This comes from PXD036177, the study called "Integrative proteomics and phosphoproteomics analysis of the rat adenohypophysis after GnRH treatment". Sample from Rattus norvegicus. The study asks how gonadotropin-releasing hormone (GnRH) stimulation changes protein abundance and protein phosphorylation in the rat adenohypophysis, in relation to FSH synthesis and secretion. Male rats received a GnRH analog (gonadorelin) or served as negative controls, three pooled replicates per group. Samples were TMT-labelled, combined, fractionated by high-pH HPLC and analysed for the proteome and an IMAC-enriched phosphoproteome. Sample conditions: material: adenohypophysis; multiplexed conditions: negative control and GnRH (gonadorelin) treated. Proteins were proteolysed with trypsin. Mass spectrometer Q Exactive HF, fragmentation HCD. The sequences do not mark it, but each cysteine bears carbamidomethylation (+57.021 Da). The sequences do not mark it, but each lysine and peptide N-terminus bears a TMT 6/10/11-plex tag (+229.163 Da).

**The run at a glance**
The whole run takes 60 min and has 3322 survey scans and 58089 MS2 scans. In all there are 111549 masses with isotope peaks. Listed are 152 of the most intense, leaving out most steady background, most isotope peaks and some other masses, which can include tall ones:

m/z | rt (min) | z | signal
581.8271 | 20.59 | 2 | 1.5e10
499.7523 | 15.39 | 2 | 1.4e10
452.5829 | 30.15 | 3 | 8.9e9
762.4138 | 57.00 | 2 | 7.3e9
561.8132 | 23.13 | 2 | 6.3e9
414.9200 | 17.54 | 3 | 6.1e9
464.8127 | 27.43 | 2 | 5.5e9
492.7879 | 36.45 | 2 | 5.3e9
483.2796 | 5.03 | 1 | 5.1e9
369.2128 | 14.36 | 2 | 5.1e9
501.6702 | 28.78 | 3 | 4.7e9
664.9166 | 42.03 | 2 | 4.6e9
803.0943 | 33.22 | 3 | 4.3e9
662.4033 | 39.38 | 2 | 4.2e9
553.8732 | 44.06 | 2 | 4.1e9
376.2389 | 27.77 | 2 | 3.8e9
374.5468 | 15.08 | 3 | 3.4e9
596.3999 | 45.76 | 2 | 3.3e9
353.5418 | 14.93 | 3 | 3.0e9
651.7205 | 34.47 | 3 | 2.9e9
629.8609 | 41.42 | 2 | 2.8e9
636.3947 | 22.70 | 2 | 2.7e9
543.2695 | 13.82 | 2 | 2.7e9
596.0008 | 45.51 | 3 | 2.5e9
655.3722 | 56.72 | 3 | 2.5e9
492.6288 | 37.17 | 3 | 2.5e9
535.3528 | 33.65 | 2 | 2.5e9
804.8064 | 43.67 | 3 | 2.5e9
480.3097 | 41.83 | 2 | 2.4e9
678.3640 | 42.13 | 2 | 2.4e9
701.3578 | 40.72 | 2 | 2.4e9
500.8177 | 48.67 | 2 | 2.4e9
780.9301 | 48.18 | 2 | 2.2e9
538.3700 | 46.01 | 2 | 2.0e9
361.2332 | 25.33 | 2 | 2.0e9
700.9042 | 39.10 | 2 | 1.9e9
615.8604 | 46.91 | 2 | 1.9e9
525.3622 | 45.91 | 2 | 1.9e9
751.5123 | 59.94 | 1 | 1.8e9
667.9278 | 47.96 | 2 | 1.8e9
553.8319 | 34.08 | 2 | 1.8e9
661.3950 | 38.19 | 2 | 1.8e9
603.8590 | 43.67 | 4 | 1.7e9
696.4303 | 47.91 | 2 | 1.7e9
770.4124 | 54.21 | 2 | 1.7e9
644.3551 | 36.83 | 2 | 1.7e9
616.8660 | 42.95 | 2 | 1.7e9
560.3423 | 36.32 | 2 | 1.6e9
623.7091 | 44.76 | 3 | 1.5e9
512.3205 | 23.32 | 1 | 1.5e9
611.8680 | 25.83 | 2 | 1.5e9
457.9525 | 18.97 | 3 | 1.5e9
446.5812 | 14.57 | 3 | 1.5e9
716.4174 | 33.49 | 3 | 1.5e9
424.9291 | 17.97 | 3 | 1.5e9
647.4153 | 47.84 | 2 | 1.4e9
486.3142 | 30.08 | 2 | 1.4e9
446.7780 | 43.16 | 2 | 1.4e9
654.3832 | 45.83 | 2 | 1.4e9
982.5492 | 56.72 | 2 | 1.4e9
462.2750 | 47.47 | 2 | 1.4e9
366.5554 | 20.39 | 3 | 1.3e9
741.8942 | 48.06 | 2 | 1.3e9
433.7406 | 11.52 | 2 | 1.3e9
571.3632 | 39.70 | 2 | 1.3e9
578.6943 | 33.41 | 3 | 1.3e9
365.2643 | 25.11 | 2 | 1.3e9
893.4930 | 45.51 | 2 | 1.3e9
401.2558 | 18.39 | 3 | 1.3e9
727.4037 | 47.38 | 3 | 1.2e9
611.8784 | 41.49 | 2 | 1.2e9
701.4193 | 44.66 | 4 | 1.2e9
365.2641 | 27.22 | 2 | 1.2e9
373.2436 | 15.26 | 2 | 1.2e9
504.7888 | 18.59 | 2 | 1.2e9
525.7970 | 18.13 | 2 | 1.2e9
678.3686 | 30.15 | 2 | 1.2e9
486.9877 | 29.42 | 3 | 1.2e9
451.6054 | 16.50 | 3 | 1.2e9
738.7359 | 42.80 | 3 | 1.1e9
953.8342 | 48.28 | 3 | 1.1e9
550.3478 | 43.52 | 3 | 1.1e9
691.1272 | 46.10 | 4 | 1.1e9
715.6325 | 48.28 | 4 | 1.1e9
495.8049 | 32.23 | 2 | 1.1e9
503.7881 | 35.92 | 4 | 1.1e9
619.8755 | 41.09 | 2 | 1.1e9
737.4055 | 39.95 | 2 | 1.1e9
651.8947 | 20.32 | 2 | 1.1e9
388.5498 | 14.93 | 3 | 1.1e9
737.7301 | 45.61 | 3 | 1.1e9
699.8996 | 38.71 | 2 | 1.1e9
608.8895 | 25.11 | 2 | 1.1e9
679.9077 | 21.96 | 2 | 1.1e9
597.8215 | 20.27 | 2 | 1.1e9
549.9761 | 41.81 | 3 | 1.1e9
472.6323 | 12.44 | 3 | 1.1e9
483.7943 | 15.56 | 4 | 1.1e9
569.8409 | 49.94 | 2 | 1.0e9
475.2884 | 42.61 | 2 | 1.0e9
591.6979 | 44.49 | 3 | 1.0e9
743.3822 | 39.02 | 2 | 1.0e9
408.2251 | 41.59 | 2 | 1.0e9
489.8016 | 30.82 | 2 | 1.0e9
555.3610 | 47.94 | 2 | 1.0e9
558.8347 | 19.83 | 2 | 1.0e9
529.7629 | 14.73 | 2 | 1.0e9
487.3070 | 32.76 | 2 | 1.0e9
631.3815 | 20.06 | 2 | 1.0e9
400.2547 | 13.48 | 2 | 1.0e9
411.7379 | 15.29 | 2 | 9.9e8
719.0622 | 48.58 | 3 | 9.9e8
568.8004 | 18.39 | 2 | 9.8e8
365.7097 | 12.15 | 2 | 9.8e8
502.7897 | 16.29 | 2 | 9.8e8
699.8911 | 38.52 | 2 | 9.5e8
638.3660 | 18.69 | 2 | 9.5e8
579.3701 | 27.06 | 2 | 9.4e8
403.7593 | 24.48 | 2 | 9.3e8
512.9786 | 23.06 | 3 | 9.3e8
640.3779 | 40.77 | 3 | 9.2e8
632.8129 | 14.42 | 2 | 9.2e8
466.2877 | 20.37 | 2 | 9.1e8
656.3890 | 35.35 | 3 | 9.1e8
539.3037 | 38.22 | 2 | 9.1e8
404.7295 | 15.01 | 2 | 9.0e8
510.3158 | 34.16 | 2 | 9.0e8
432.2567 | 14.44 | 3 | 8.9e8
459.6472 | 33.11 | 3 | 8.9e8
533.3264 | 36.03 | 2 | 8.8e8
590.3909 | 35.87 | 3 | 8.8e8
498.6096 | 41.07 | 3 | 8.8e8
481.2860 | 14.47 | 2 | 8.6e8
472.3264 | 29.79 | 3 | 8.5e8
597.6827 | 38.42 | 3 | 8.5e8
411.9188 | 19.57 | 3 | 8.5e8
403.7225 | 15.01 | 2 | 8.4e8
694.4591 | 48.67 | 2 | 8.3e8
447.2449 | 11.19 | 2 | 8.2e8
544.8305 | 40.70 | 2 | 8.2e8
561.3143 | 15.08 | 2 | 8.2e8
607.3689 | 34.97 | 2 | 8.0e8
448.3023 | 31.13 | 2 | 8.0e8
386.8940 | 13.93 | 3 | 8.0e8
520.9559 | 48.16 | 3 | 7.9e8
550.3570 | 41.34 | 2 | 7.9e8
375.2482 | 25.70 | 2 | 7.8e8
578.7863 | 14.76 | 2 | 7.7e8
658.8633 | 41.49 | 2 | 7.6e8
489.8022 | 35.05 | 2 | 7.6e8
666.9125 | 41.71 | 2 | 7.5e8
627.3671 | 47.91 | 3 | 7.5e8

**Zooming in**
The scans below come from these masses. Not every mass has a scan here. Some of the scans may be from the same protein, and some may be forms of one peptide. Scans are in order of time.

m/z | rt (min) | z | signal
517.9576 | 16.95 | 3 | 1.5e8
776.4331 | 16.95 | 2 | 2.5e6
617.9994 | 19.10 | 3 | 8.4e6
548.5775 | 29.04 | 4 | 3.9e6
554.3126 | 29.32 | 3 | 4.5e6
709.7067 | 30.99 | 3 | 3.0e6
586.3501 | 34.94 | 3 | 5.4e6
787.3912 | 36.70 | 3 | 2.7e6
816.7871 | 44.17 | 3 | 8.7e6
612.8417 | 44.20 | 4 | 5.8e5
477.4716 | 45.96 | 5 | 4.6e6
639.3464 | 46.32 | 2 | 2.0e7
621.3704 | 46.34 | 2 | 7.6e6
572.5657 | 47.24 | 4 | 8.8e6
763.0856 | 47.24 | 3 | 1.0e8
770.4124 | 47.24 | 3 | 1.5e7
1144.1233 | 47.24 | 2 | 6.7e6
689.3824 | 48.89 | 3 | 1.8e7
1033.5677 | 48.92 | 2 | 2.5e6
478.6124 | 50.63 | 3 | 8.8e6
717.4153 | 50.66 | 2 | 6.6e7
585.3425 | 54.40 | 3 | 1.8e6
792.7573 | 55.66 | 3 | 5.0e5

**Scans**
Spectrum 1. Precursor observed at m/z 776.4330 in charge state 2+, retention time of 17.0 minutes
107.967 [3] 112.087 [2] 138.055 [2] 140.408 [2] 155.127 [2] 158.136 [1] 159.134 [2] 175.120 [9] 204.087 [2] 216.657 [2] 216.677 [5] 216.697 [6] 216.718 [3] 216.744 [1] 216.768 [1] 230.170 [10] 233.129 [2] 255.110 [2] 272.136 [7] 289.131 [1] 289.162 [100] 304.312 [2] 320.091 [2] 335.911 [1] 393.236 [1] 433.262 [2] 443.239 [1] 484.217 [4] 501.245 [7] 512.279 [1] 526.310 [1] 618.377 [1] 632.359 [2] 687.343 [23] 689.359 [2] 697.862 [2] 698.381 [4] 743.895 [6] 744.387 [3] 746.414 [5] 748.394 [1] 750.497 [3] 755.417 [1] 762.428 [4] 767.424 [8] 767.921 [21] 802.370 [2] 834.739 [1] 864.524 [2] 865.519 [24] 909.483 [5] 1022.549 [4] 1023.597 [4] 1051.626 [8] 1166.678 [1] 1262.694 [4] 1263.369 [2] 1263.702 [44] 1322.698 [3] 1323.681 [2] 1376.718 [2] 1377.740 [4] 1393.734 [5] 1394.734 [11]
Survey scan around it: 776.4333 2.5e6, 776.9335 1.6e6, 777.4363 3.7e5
What each peak is: 175.120 y1 +R | 289.162 y2 +N | 501.245 y4 +PD | 687.343 y6 +SV | 802.370 y7 +D | 393.236 b1 +Y | 750.497 b2 +K | 865.519 b3 +D | 1051.626 b5 +SV | 526.310 b5 2+ | 1263.702 b7 +PD | 632.359 b7 2+ | 1377.740 b8 +N | 272.136 y2-NH3 | 484.217 y4-NH3 | 767.424 precursor-H2O 2+ | 767.921 precursor-NH3 2+ | 112.087 R-NH3 immonium | 230.170 whole tag
Proposed peptide: YKDSVPDNR - 98%

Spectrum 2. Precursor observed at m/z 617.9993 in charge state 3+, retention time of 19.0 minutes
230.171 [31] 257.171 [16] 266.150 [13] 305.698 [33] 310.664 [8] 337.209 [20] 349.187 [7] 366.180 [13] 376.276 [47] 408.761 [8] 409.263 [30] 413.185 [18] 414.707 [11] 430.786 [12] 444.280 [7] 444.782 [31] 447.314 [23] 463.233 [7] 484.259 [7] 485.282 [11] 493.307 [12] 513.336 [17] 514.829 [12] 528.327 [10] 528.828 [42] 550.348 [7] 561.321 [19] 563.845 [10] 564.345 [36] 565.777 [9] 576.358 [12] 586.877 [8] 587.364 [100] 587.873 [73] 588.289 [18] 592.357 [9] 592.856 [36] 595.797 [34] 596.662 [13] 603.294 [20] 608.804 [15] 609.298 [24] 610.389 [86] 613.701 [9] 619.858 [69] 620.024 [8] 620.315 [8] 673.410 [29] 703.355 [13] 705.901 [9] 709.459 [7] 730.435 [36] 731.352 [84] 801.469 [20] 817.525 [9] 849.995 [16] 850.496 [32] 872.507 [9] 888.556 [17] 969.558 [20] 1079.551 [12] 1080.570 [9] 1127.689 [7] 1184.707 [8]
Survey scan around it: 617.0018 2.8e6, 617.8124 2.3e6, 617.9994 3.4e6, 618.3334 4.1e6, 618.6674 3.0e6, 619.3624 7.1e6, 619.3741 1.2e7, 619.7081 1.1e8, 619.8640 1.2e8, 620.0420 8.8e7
What each peak is: 376.276 y1 +K | 513.336 y2 +H | 257.171 y2 2+ | 610.389 y3 +P | 305.698 y3 2+ | 709.459 y4 +V | 561.321 y8 2+ | 603.294 b4 | 731.352 b5 +Q | 703.355 a5 | 596.662 precursor-CH4SO 3+ | 266.150 PPA internal | 413.185 PPAM[+15.9949] internal | 230.171 whole tag
Proposed peptide: DSGNQPPAM[+15.9949]VPHK - 99%

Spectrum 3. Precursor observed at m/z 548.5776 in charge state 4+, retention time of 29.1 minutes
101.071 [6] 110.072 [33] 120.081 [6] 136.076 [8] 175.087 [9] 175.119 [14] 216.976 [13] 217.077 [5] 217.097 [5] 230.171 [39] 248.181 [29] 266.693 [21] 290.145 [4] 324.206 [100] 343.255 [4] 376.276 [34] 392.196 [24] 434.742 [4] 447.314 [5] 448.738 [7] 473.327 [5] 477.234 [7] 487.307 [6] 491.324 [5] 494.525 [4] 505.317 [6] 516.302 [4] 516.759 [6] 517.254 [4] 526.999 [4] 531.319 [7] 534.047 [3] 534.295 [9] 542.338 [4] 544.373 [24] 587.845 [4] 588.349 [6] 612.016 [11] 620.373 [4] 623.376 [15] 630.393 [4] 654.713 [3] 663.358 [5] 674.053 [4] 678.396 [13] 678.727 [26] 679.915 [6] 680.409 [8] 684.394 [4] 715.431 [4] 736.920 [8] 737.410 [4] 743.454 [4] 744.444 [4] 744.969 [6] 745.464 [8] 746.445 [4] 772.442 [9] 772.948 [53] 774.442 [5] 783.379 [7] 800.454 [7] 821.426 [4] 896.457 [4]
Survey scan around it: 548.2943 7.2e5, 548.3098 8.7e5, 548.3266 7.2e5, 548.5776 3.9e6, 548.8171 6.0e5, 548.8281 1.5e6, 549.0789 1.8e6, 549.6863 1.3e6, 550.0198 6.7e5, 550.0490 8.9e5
What each peak is: 376.276 y1 +K | 266.693 y2 2+ +R | 324.206 y3 2+ +D | 531.319 b5 2+ | 623.376 b7 2+ +LA | 679.915 b8 2+ +L | 715.431 b9 2+ +A | 772.948 b10 2+ +D | 230.171 whole tag
Proposed peptide: TVKNCLALADDRK - 99%

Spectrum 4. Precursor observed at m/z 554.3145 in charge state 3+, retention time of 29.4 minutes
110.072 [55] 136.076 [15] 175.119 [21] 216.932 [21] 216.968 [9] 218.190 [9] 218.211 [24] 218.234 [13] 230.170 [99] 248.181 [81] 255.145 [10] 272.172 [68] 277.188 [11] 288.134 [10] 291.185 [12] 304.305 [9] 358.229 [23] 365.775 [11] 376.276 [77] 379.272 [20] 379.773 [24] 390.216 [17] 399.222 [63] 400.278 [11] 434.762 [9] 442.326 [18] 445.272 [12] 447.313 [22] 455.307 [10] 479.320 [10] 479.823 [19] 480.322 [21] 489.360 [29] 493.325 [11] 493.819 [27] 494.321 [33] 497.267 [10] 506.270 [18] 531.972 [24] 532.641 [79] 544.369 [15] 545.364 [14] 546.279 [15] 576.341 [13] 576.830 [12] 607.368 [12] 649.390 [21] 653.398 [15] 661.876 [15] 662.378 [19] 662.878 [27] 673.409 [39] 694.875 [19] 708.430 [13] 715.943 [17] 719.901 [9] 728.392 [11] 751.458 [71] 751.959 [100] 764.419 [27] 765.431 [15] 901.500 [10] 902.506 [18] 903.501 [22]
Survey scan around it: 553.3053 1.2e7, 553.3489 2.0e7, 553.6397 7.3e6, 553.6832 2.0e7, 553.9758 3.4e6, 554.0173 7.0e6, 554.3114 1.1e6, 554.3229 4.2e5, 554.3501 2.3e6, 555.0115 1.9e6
What each peak is: 376.276 y1 +K | 489.360 y2 +L | 649.390 y3 +C | 764.419 y4 +D | 291.185 b3 2+ +ITH | 399.222 b5 2+ +TD | 506.270 b7 2+ +VD | 390.216 b5-H2O 2+ | 497.267 b7-H2O 2+ | 110.072 H immonium | 230.170 whole tag
Proposed peptide: ITHTDVDCLK with an M+1 precursor - 98%

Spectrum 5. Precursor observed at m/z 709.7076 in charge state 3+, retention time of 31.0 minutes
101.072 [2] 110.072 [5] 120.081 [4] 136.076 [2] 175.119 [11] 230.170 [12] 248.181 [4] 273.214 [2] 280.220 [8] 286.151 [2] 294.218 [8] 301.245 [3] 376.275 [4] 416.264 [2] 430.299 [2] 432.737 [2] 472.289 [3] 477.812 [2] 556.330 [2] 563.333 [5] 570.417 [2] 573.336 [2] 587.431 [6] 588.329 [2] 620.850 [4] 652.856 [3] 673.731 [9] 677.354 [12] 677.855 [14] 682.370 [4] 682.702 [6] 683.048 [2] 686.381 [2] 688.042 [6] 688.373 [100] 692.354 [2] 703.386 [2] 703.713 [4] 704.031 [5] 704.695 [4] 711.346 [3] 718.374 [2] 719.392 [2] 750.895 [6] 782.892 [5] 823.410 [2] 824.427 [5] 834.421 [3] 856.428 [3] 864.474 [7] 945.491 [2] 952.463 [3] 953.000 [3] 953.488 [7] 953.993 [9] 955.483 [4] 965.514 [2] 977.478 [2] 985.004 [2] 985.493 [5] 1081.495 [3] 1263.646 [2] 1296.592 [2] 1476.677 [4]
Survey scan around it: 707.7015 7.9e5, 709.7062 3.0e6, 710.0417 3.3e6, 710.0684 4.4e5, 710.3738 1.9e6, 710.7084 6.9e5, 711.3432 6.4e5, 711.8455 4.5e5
What each peak is: 175.119 y1 +R | 416.264 y3 +IQ | 563.333 y4 +F | 823.410 y6 +ME | 952.463 y7 +E | 1081.495 y8 +E | 1296.592 y10 +SQ | 587.431 b1 +K | 294.218 b1 2+ | 588.329 b6 2+ | 652.856 b7 2+ +E | 718.374 b8 2+ +M | 782.892 b9 2+ +E | 856.428 b10 2+ +F | 286.151 y2-NH3 | 1476.677 y12-CH4SO | 688.373 precursor-CH4SO 3+ | 703.713 precursor-H2O 3+ | 704.031 precursor-NH3 3+ | 101.072 Q immonium | 120.081 F immonium | 230.170 whole tag
Proposed peptide: KPM[+15.9949]SQEEMEFIQR - 99%

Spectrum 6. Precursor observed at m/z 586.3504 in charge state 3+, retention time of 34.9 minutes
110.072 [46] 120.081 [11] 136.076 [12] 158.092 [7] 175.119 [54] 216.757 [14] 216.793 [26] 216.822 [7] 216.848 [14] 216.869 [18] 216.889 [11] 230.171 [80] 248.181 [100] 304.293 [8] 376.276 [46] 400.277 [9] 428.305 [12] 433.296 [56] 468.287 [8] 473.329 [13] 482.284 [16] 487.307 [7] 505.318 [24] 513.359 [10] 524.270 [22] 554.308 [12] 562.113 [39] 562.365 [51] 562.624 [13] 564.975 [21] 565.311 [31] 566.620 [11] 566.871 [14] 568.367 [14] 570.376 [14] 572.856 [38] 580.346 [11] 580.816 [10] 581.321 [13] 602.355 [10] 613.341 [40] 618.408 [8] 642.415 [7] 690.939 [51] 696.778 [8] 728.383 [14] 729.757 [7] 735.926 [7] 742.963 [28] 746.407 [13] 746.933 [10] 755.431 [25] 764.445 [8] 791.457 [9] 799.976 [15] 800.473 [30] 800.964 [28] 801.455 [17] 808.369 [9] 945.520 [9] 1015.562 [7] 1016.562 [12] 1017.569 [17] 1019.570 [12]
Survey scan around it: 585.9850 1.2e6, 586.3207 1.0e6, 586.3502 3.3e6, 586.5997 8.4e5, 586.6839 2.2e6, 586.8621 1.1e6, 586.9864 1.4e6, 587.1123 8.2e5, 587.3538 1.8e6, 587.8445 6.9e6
What each peak is: nothing assigned
Proposed peptide: none found

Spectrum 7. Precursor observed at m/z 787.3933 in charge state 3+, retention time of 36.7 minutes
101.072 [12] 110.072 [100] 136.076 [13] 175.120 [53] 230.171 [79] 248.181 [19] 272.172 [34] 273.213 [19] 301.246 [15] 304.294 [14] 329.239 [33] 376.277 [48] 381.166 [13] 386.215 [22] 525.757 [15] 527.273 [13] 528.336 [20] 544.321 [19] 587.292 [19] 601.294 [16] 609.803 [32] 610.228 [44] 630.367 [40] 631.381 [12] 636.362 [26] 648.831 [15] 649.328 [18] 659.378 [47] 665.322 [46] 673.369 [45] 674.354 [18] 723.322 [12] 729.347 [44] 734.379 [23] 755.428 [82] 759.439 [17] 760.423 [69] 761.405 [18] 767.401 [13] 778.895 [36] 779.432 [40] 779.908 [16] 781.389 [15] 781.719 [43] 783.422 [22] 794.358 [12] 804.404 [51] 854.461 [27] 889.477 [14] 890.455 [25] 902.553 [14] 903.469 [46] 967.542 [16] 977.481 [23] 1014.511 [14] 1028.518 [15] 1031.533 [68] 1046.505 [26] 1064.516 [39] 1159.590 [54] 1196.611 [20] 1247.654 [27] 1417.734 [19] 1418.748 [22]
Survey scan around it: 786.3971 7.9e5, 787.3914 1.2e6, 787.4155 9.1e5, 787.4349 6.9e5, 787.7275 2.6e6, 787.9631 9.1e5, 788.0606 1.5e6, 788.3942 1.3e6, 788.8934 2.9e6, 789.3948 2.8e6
What each peak is: 175.120 y1 +R | 544.321 y4 +QLQ | 673.369 y5 +E | 804.404 y6 +M | 903.469 y7 +V | 1031.533 y8 +Q | 1159.590 y9 +Q | 648.831 y10 2+ +H | 630.367 b4 | 761.405 b5 +M | 890.455 b6 +E | 977.481 b7 +S | 1064.516 b8 +S | 601.294 b9 2+ +H | 665.322 b10 2+ +Q | 729.347 b11 2+ +Q | 778.895 b12 2+ +V | 1014.511 y8-NH3 | 1046.505 b8-H2O | 781.389 precursor-H2O 3+ | 781.719 precursor-NH3 3+ | 101.072 Q immonium | 110.072 H immonium | 230.171 whole tag | 649.328 y10 2+ isotope
Proposed peptide: SLAEMESSHQQVMEQLQR - 99%

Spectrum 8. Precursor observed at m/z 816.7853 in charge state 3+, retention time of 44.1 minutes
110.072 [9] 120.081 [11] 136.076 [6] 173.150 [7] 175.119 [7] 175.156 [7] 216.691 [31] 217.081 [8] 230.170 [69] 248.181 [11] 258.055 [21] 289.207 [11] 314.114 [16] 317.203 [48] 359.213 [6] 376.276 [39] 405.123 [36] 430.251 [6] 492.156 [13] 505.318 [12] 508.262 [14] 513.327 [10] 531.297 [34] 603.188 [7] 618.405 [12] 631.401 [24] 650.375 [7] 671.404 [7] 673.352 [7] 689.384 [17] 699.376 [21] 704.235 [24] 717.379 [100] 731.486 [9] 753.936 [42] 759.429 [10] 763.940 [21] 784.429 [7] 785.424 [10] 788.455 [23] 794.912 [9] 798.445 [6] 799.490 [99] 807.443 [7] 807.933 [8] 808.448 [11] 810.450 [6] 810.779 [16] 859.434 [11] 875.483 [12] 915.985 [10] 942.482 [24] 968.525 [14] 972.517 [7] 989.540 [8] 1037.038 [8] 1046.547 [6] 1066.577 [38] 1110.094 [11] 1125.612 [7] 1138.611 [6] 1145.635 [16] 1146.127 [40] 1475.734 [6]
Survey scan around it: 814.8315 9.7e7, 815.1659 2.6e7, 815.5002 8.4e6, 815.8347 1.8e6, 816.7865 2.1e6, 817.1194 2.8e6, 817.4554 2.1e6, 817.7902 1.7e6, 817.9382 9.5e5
What each peak is: 376.276 y1 +K | 505.318 y2 +E | 618.405 y3 +L | 731.486 y4 +L | 753.936 y8 2+ | 875.483 y11 2+ +GAD | 968.525 y12 2+ +W | 1066.577 y14 2+ +PV | 317.203 b1 +S | 513.327 b3 +PV | 942.482 b7 | 650.375 b8 2+ +K | 794.912 b10 2+ +CE | 859.434 b11 2+ +E | 915.985 b12 2+ +L | 972.517 b13 2+ +L | 1037.038 b14 2+ +E | 289.207 a1 | 810.779 precursor-H2O 3+ | 230.170 whole tag
Proposed peptide: SPVWGADKCEELLEK - 99%

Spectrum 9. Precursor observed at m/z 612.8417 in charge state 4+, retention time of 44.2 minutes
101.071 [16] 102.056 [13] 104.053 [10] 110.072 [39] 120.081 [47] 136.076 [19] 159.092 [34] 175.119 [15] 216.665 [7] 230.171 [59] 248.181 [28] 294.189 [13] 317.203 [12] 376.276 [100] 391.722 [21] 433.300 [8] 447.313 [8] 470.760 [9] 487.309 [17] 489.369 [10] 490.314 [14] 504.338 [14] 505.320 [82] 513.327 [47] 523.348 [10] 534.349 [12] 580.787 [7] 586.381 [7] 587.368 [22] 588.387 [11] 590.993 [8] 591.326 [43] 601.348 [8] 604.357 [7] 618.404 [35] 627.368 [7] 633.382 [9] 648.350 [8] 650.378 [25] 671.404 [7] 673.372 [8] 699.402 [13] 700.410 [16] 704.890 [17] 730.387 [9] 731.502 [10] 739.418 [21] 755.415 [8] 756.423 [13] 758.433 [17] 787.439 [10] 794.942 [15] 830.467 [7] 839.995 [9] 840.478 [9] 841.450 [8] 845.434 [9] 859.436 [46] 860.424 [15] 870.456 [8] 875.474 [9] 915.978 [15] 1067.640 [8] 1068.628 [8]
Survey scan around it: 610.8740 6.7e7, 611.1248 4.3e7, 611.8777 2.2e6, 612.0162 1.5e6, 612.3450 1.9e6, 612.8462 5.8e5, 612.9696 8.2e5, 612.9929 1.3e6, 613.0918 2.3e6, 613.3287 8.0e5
The same neutral mass as scan 8, at another charge and at about the same time. The peaks in common include scan 8's b3, b8 2+, b11 2+, b12 2+, y1, y2, y3 and y11 2+.
What each peak is: 376.276 y1 +K | 505.320 y2 +E | 618.404 y3 +L | 875.474 y11 2+ | 317.203 b1 +S | 513.327 b3 +PV | 699.402 b4 +W | 756.423 b5 +G | 650.378 b8 2+ +ADK | 730.387 b9 2+ +C | 859.436 b11 2+ +EE | 915.978 b12 2+ +L | 487.309 y2-H2O | 601.348 GADK internal | 102.056 E immonium | 159.092 W immonium | 230.171 whole tag
Proposed peptide: SPVWGADKCEELLEK - 99%

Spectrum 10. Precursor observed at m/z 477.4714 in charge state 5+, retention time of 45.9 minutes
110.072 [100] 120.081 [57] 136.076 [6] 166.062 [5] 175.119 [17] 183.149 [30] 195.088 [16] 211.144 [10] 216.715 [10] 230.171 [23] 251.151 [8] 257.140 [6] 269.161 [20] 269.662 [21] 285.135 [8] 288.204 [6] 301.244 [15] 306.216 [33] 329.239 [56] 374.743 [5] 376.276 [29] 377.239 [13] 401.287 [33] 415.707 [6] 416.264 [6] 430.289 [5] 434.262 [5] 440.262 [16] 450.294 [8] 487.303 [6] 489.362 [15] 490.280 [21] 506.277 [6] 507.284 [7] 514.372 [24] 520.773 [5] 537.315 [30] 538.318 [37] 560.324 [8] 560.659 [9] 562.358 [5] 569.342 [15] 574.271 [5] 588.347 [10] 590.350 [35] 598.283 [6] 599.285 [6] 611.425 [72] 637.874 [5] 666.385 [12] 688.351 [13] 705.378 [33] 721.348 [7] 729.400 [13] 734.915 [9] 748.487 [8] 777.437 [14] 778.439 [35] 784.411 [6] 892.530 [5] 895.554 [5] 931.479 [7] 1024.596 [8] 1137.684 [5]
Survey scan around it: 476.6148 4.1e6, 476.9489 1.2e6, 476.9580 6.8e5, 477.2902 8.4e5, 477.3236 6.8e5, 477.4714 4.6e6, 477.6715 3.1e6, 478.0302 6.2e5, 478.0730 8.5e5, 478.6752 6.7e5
What each peak is: 175.119 y1 +R | 288.204 y2 +I | 401.287 y3 +L | 514.372 y4 +L | 611.425 y5 +P | 306.216 y5 2+ | 748.487 y6 +H | 374.743 y6 2+ | 895.554 y7 +F | 1024.596 y8 +E | 1137.684 y9 +I | 569.342 y9 2+ | 637.874 y10 2+ +H | 666.385 y11 2+ +G | 734.915 y12 2+ +H | 490.280 y12 3+ | 560.324 y14 3+ +PI | 329.239 b1 +V | 590.350 b3 +FN | 705.378 b4 +D | 688.351 b4-NH3 | 301.244 a1 | 562.358 a3 | 183.149 PI-CO internal | 195.088 HG internal | 211.144 PI internal | 251.151 IH internal | 257.140 FH-CO internal | 285.135 FH internal | 110.072 H immonium | 120.081 F immonium | 230.171 whole tag | 560.659 y14 3+ isotope
Proposed peptide: VFNDPIHGHIEFHPLLIR - 99%

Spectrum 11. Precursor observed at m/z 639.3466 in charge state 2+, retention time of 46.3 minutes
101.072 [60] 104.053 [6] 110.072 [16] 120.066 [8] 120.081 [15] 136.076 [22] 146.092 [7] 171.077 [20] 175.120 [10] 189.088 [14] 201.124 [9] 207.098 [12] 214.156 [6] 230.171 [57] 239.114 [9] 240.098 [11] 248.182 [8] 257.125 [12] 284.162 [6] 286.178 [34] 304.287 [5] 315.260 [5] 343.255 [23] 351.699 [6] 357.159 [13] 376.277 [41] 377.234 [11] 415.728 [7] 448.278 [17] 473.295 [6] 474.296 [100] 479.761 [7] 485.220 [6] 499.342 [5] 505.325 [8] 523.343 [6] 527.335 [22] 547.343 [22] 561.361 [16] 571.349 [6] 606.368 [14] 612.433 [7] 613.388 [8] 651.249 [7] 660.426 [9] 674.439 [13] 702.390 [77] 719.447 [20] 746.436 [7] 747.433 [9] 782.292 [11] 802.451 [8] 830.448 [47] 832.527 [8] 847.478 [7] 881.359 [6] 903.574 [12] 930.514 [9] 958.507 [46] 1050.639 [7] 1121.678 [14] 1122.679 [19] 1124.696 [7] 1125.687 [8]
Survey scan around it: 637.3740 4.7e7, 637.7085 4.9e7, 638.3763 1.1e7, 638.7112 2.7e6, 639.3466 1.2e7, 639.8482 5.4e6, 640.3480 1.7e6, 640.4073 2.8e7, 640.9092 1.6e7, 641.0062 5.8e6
What each peak is: 120.066 y1 +T | 207.098 y2 +S | 343.255 b1 +L | 474.296 b2 +M | 571.349 b3 +P | 702.390 b4 +M | 830.448 b5 +Q | 958.507 b6 +Q | 189.088 y2-H2O | 315.260 a1 | 802.451 a5 | 930.514 a6 | 357.159 PMQ internal | 485.220 PMQQ internal | 101.072 Q immonium | 104.053 M immonium | 230.171 whole tag
Proposed peptide: LMPMQQIST - 99%

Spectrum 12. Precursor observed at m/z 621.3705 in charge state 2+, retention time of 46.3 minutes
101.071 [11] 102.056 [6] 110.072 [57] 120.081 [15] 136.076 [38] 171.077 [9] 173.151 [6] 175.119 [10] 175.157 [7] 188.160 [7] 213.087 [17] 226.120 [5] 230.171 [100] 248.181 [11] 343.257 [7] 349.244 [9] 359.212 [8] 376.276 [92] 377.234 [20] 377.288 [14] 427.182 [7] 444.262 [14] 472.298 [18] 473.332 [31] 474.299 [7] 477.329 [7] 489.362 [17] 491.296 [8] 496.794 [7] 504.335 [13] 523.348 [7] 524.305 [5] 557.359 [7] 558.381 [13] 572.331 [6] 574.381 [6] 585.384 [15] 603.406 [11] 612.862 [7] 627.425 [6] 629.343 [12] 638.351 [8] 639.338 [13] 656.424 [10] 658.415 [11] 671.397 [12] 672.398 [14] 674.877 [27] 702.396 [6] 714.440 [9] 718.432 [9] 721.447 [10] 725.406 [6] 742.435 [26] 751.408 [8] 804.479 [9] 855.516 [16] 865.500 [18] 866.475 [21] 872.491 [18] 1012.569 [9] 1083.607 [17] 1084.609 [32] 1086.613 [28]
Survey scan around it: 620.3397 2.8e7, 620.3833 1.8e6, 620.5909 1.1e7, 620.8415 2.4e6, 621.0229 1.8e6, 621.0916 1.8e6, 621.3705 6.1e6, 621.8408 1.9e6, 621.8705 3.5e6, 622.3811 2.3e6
What each peak is: nothing assigned
Proposed peptide: unknown

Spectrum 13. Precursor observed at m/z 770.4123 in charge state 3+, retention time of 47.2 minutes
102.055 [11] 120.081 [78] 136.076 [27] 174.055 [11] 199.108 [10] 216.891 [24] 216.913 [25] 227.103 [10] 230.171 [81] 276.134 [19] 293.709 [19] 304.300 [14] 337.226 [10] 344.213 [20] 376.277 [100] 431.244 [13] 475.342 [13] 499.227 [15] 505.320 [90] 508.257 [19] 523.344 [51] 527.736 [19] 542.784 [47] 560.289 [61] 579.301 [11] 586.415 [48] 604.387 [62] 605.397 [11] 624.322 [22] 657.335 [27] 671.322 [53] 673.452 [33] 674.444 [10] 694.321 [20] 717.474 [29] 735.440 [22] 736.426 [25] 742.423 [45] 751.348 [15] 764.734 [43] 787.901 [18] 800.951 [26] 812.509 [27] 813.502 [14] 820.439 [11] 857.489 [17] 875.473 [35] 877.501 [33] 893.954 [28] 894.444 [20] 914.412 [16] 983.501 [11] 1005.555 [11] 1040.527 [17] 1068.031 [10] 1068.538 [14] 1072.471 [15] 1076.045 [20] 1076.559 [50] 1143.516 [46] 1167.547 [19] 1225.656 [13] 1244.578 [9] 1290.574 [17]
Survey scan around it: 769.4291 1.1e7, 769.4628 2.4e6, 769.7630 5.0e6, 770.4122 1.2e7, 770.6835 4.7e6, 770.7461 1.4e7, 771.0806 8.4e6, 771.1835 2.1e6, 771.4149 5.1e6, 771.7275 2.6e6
What each peak is: nothing assigned
Proposed peptide: no reliable match

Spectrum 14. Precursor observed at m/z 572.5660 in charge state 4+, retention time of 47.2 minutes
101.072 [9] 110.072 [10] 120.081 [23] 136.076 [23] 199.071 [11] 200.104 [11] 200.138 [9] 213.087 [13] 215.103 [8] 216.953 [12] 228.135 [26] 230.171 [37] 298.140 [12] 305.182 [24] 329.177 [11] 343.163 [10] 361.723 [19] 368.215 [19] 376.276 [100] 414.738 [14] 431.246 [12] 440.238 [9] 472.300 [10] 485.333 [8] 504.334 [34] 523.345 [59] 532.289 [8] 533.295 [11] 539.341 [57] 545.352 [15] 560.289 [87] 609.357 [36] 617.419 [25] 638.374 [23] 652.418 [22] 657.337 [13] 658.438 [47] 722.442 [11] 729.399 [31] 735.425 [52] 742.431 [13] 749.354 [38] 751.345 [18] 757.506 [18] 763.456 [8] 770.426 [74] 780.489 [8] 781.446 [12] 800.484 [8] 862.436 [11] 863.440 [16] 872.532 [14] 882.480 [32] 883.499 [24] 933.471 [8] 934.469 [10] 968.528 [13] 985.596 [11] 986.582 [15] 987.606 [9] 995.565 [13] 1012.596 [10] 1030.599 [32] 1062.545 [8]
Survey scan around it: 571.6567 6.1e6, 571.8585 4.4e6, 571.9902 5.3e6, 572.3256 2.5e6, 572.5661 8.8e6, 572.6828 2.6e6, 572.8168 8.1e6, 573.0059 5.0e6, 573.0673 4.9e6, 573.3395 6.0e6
What each peak is: 376.276 y1 +K | 523.345 y2 +F | 638.374 y3 +D | 735.425 y4 +P | 368.215 y4 2+ | 431.246 b2 +NS | 560.289 b3 +E | 657.337 b4 +P | 770.426 b5 +L | 532.289 a3 | 742.431 a5 | 343.163 NLD internal | 120.081 F immonium | 230.171 whole tag
Proposed peptide: NSEPLINLDVNNPDFK - 99%
Another precursor seems to contribute: LEHLITELVHQR/3 at m/z 573.00, with 440.238 y3 | 472.300 b2 | 609.357 b3 | 722.442 b4 | 882.480 y7 | 995.565 y8

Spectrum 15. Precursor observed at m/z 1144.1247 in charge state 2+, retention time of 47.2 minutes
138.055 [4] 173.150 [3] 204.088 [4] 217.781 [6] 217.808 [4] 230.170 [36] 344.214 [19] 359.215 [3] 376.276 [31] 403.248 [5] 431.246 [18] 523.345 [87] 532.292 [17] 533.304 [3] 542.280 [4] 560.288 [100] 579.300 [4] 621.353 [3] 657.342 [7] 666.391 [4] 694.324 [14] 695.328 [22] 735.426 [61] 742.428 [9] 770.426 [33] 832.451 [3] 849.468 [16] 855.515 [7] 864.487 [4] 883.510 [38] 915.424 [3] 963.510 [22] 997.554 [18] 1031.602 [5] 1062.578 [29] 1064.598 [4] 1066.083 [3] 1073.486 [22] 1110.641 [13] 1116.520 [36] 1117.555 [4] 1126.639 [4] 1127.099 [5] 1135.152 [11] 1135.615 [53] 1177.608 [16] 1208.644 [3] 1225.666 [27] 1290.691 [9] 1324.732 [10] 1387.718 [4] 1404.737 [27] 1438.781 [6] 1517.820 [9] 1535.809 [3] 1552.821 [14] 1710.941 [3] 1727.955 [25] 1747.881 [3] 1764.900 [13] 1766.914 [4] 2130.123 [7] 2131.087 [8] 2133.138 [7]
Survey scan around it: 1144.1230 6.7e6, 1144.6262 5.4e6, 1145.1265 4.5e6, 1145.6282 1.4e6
Same neutral mass as scan 14, in a different charge state and at about the same time. Shared peaks include scan 14's b2, b3, b4, b5, y1, y2 and y4.
What each peak is: 376.276 y1 +K | 523.345 y2 +F | 735.426 y4 +PD | 849.468 y5 +N | 963.510 y6 +N | 1062.578 y7 +V | 1177.608 y8 +D | 1290.691 y9 +L | 1404.737 y10 +N | 1517.820 y11 +I | 1727.955 y13 +PL | 864.487 y13 2+ | 344.214 b1 +N | 431.246 b2 +S | 560.288 b3 +E | 657.342 b4 +P | 770.426 b5 +L | 883.510 b6 +I | 997.554 b7 +N | 1110.641 b8 +L | 1225.666 b9 +D | 1324.732 b10 +V | 1438.781 b11 +N | 1552.821 b12 +N | 1764.900 b14 +PD | 1387.718 y10-NH3 | 1710.941 y13-NH3 | 542.280 b3-H2O | 1208.644 b9-NH3 | 1747.881 b14-NH3 | 403.248 a2 | 532.292 a3 | 742.428 a5 | 855.515 a6 | 1135.615 precursor-NH3 2+ | 230.170 whole tag
Proposed peptide: NSEPLINLDVNNPDFK - 99%

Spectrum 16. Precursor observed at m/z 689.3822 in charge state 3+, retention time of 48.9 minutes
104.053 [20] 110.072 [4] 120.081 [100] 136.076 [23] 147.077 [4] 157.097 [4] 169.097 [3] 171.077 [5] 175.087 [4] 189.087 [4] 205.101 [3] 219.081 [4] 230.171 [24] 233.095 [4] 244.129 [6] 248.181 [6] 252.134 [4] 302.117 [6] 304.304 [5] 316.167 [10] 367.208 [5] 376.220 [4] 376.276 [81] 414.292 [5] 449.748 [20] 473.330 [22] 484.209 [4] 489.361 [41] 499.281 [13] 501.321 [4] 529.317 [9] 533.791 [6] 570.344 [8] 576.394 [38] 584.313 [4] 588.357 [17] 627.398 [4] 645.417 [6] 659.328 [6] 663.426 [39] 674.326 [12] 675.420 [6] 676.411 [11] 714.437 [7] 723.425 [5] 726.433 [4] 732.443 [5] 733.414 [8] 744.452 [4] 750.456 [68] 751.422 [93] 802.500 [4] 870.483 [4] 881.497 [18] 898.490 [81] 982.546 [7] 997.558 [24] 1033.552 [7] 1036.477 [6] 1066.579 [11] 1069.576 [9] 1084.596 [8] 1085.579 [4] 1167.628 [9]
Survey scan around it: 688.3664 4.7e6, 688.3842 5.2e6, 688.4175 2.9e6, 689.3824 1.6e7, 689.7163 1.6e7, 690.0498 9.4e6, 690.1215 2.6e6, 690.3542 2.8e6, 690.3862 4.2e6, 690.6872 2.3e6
What each peak is: 376.276 y1 +K | 489.361 y2 +I | 576.394 y3 +S | 663.426 y4 +S | 750.456 y5 +S | 881.497 y6 +M | 982.546 y7 +T | 1069.576 y8 +S | 414.292 b2 +AI | 501.321 b3 +S | 588.357 b4 +S | 751.422 b5 +Y | 898.490 b6 +F | 997.558 b7 +V | 1084.596 b8 +S | 645.417 y4-H2O | 732.443 y5-H2O | 570.344 b4-H2O | 733.414 b5-H2O | 1066.579 b8-H2O | 1167.628 b9-H2O | 473.330 a3 | 723.425 a5 | 171.077 ST-H2O internal | 189.087 ST internal | 205.101 TM-CO internal | 219.081 MS internal | 233.095 TM internal | 104.053 M immonium | 120.081 F immonium | 136.076 Y immonium | 230.171 whole tag
Proposed peptide: AISSYFVSTMSSSIK - 99%

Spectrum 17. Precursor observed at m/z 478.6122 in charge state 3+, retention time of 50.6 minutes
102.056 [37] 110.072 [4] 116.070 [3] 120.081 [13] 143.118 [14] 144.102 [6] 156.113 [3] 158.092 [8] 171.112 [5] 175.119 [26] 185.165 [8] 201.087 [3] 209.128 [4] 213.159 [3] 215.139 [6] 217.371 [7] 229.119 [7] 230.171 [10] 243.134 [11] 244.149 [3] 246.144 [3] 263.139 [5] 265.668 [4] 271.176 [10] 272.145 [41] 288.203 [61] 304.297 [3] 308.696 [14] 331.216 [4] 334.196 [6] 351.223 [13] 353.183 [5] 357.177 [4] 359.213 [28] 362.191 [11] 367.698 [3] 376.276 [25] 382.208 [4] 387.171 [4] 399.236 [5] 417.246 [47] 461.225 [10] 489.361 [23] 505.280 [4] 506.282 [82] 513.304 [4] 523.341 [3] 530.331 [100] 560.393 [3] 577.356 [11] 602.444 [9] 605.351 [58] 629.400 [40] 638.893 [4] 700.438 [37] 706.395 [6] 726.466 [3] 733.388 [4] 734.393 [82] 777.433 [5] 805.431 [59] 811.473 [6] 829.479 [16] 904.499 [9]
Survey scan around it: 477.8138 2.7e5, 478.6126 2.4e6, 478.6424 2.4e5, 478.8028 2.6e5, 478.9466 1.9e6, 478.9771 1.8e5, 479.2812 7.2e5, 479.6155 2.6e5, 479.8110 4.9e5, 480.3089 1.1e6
What each peak is: 175.119 y1 +R | 288.203 y2 +L | 417.246 y3 +E | 209.128 y3 2+ | 530.331 y4 +L | 265.668 y4 2+ | 629.400 y5 +V | 700.438 y6 +A | 829.479 y7 +E | 359.213 b1 +E | 506.282 b2 +F | 605.351 b3 +V | 734.393 b4 +E | 805.431 b5 +A | 904.499 b6 +V | 158.092 y1-NH3 | 271.176 y2-NH3 | 399.236 y3-H2O | 513.304 y4-NH3 | 811.473 y7-H2O | 331.216 a1 | 577.356 a3 | 706.395 a4 | 777.433 a5 | 143.118 AV-CO internal | 171.112 AV internal | 185.165 VL-CO internal | 201.087 EA internal | 213.159 VL internal | 215.139 LE-CO internal | 229.119 VE internal | 243.134 LE internal | 102.056 E immonium | 120.081 F immonium | 230.171 whole tag
Proposed peptide: EFVEAVLELR - 99%

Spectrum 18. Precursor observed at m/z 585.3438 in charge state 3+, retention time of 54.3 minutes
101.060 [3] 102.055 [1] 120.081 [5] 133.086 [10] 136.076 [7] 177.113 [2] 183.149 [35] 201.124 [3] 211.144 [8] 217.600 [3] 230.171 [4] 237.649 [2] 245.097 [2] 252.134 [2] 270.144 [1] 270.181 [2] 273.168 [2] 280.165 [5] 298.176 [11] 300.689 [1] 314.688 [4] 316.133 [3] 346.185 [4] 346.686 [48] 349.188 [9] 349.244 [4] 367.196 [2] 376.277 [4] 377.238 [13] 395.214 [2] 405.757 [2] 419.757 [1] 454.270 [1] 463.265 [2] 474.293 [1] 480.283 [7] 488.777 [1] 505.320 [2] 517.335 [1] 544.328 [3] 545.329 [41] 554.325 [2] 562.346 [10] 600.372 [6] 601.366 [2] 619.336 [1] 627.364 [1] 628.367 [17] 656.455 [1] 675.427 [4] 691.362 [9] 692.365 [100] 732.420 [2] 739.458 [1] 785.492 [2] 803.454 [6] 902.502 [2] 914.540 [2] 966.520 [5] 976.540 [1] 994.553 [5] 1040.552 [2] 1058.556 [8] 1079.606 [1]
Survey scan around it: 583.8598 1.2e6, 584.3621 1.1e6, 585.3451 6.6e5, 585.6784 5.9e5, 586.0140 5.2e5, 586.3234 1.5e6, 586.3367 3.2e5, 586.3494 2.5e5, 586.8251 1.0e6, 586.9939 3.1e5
What each peak is: 376.277 y1 +K | 505.320 y2 +E | 562.346 y3 +G | 675.427 y4 +L | 619.336 b3 +M[+15.9949]EL | 732.420 b4 +L | 803.454 b5 +A | 966.520 b6 +Y | 1079.606 b7 +L | 544.328 y3-H2O | 739.458 b5-CH4SO | 102.055 E immonium | 136.076 Y immonium | 230.171 whole tag
Proposed peptide: M[+15.9949]ELLAYLLGEK - 90%

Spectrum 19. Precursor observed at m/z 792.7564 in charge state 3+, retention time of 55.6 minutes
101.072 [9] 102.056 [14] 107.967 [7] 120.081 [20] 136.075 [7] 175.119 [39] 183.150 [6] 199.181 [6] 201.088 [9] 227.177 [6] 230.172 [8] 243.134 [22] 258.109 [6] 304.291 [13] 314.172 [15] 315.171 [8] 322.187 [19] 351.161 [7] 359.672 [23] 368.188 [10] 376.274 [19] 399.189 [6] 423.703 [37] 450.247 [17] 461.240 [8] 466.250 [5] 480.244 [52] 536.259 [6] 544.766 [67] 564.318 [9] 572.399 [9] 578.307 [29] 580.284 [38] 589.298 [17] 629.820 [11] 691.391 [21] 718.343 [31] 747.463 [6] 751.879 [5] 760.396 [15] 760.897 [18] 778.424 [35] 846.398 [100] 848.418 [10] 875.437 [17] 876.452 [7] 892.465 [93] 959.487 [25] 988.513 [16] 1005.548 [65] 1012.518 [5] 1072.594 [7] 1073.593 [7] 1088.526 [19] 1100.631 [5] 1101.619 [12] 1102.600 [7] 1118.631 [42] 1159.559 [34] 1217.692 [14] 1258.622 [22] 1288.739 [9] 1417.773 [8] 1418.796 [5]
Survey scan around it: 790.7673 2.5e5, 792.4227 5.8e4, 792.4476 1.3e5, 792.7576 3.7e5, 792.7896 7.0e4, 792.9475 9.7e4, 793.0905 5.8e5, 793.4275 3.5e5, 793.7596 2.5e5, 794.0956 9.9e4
What each peak is: 175.119 y1 +R | 322.187 y2 +F | 450.247 y3 +Q | 578.307 y4 +Q | 691.391 y5 +L | 778.424 y6 +S | 892.465 y7 +N | 1005.548 y8 +L | 1118.631 y9 +L | 1217.692 y10 +V | 1288.739 y11 +A | 1417.773 y12 +E | 461.240 b2 +AC | 589.298 b3 +Q | 718.343 b4 +E | 846.398 b5 +Q | 959.487 b6 +I | 1088.526 b7 +E | 1159.559 b8 +A | 1258.622 b9 +V | 875.437 y7-NH3 | 988.513 y8-NH3 | 1100.631 y9-H2O | 1101.619 y9-NH3 | 199.181 LL-CO internal | 201.088 EA internal | 227.177 LL internal | 243.134 IE internal | 258.109 QE internal | 314.172 IEA internal | 101.072 Q immonium | 102.056 E immonium | 120.081 F immonium | 230.172 whole tag
Proposed peptide: ACQEQIEAVLLNSLQQFR - 99%

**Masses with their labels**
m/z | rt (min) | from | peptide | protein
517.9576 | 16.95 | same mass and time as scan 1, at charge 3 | YKDSVPDNR | RNA transcription, translation and transport factor protein (A6KKK8)
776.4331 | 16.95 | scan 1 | YKDSVPDNR | RNA transcription, translation and transport factor protein (A6KKK8)
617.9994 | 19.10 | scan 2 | DSGNQPPAM[+15.9949]VPHK | Gstk1
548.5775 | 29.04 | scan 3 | TVKNCLALADDRK | Macroh2a1
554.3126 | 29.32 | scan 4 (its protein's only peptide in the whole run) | ITHTDVDCLK with an M+1 precursor | Ccnd2 (rests on one peptide)
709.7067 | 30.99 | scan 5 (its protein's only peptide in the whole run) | KPM[+15.9949]SQEEMEFIQR | Kgd4 (rests on one peptide)
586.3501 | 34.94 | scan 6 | unknown | -
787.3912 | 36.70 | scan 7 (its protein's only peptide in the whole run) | SLAEMESSHQQVMEQLQR | Triobp (rests on one peptide)
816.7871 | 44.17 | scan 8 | SPVWGADKCEELLEK | Macroh2a1
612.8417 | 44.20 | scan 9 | SPVWGADKCEELLEK | Macroh2a1
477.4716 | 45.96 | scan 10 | VFNDPIHGHIEFHPLLIR | Samhd1
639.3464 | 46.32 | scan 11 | LMPMQQIST | Oxct1
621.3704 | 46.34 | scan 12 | unknown | -
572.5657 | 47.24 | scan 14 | NSEPLINLDVNNPDFK | RNA transcription, translation and transport factor protein (A6KKK8)
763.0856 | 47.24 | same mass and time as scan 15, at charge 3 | NSEPLINLDVNNPDFK | RNA transcription, translation and transport factor protein (A6KKK8)
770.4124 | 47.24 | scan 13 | unknown | -
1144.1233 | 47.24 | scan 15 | NSEPLINLDVNNPDFK | RNA transcription, translation and transport factor protein (A6KKK8)
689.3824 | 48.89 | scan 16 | AISSYFVSTMSSSIK | Macroh2a1
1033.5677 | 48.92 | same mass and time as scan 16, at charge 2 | AISSYFVSTMSSSIK | Macroh2a1
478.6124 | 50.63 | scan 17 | EFVEAVLELR | Macroh2a1
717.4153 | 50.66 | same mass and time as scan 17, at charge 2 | EFVEAVLELR | Macroh2a1
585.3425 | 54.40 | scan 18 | M[+15.9949]ELLAYLLGEK | Gstk1
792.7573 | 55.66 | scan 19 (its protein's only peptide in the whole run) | ACQEQIEAVLLNSLQQFR | Ccnd2 (rests on one peptide)

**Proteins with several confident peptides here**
- Scans 1, 14 and 15: 2 peptides of RNA transcription, translation and transport factor protein (RGD1304704, A6KKK8). These scans cover residues 99-107 and 116-131 of its 178 residues.
- Scans 2 and 18: 2 peptides of Glutathione S-transferase kappa 1 (Gstk1, P24473). These scans cover residues 50-62 and 203-213 of its 226 residues.
- Scans 3, 8, 9, 16 and 17: 4 peptides of Core histone macro-H2A.1 (Macroh2a1, Q02874). These scans cover residues 236-245, 274-301 and 329-343 of its 368 residues.
- Scans 4 and 19: 2 peptides of G1/S-specific cyclin-D2 (Ccnd2, Q04827). These scans cover residues 234-261 of its 288 residues.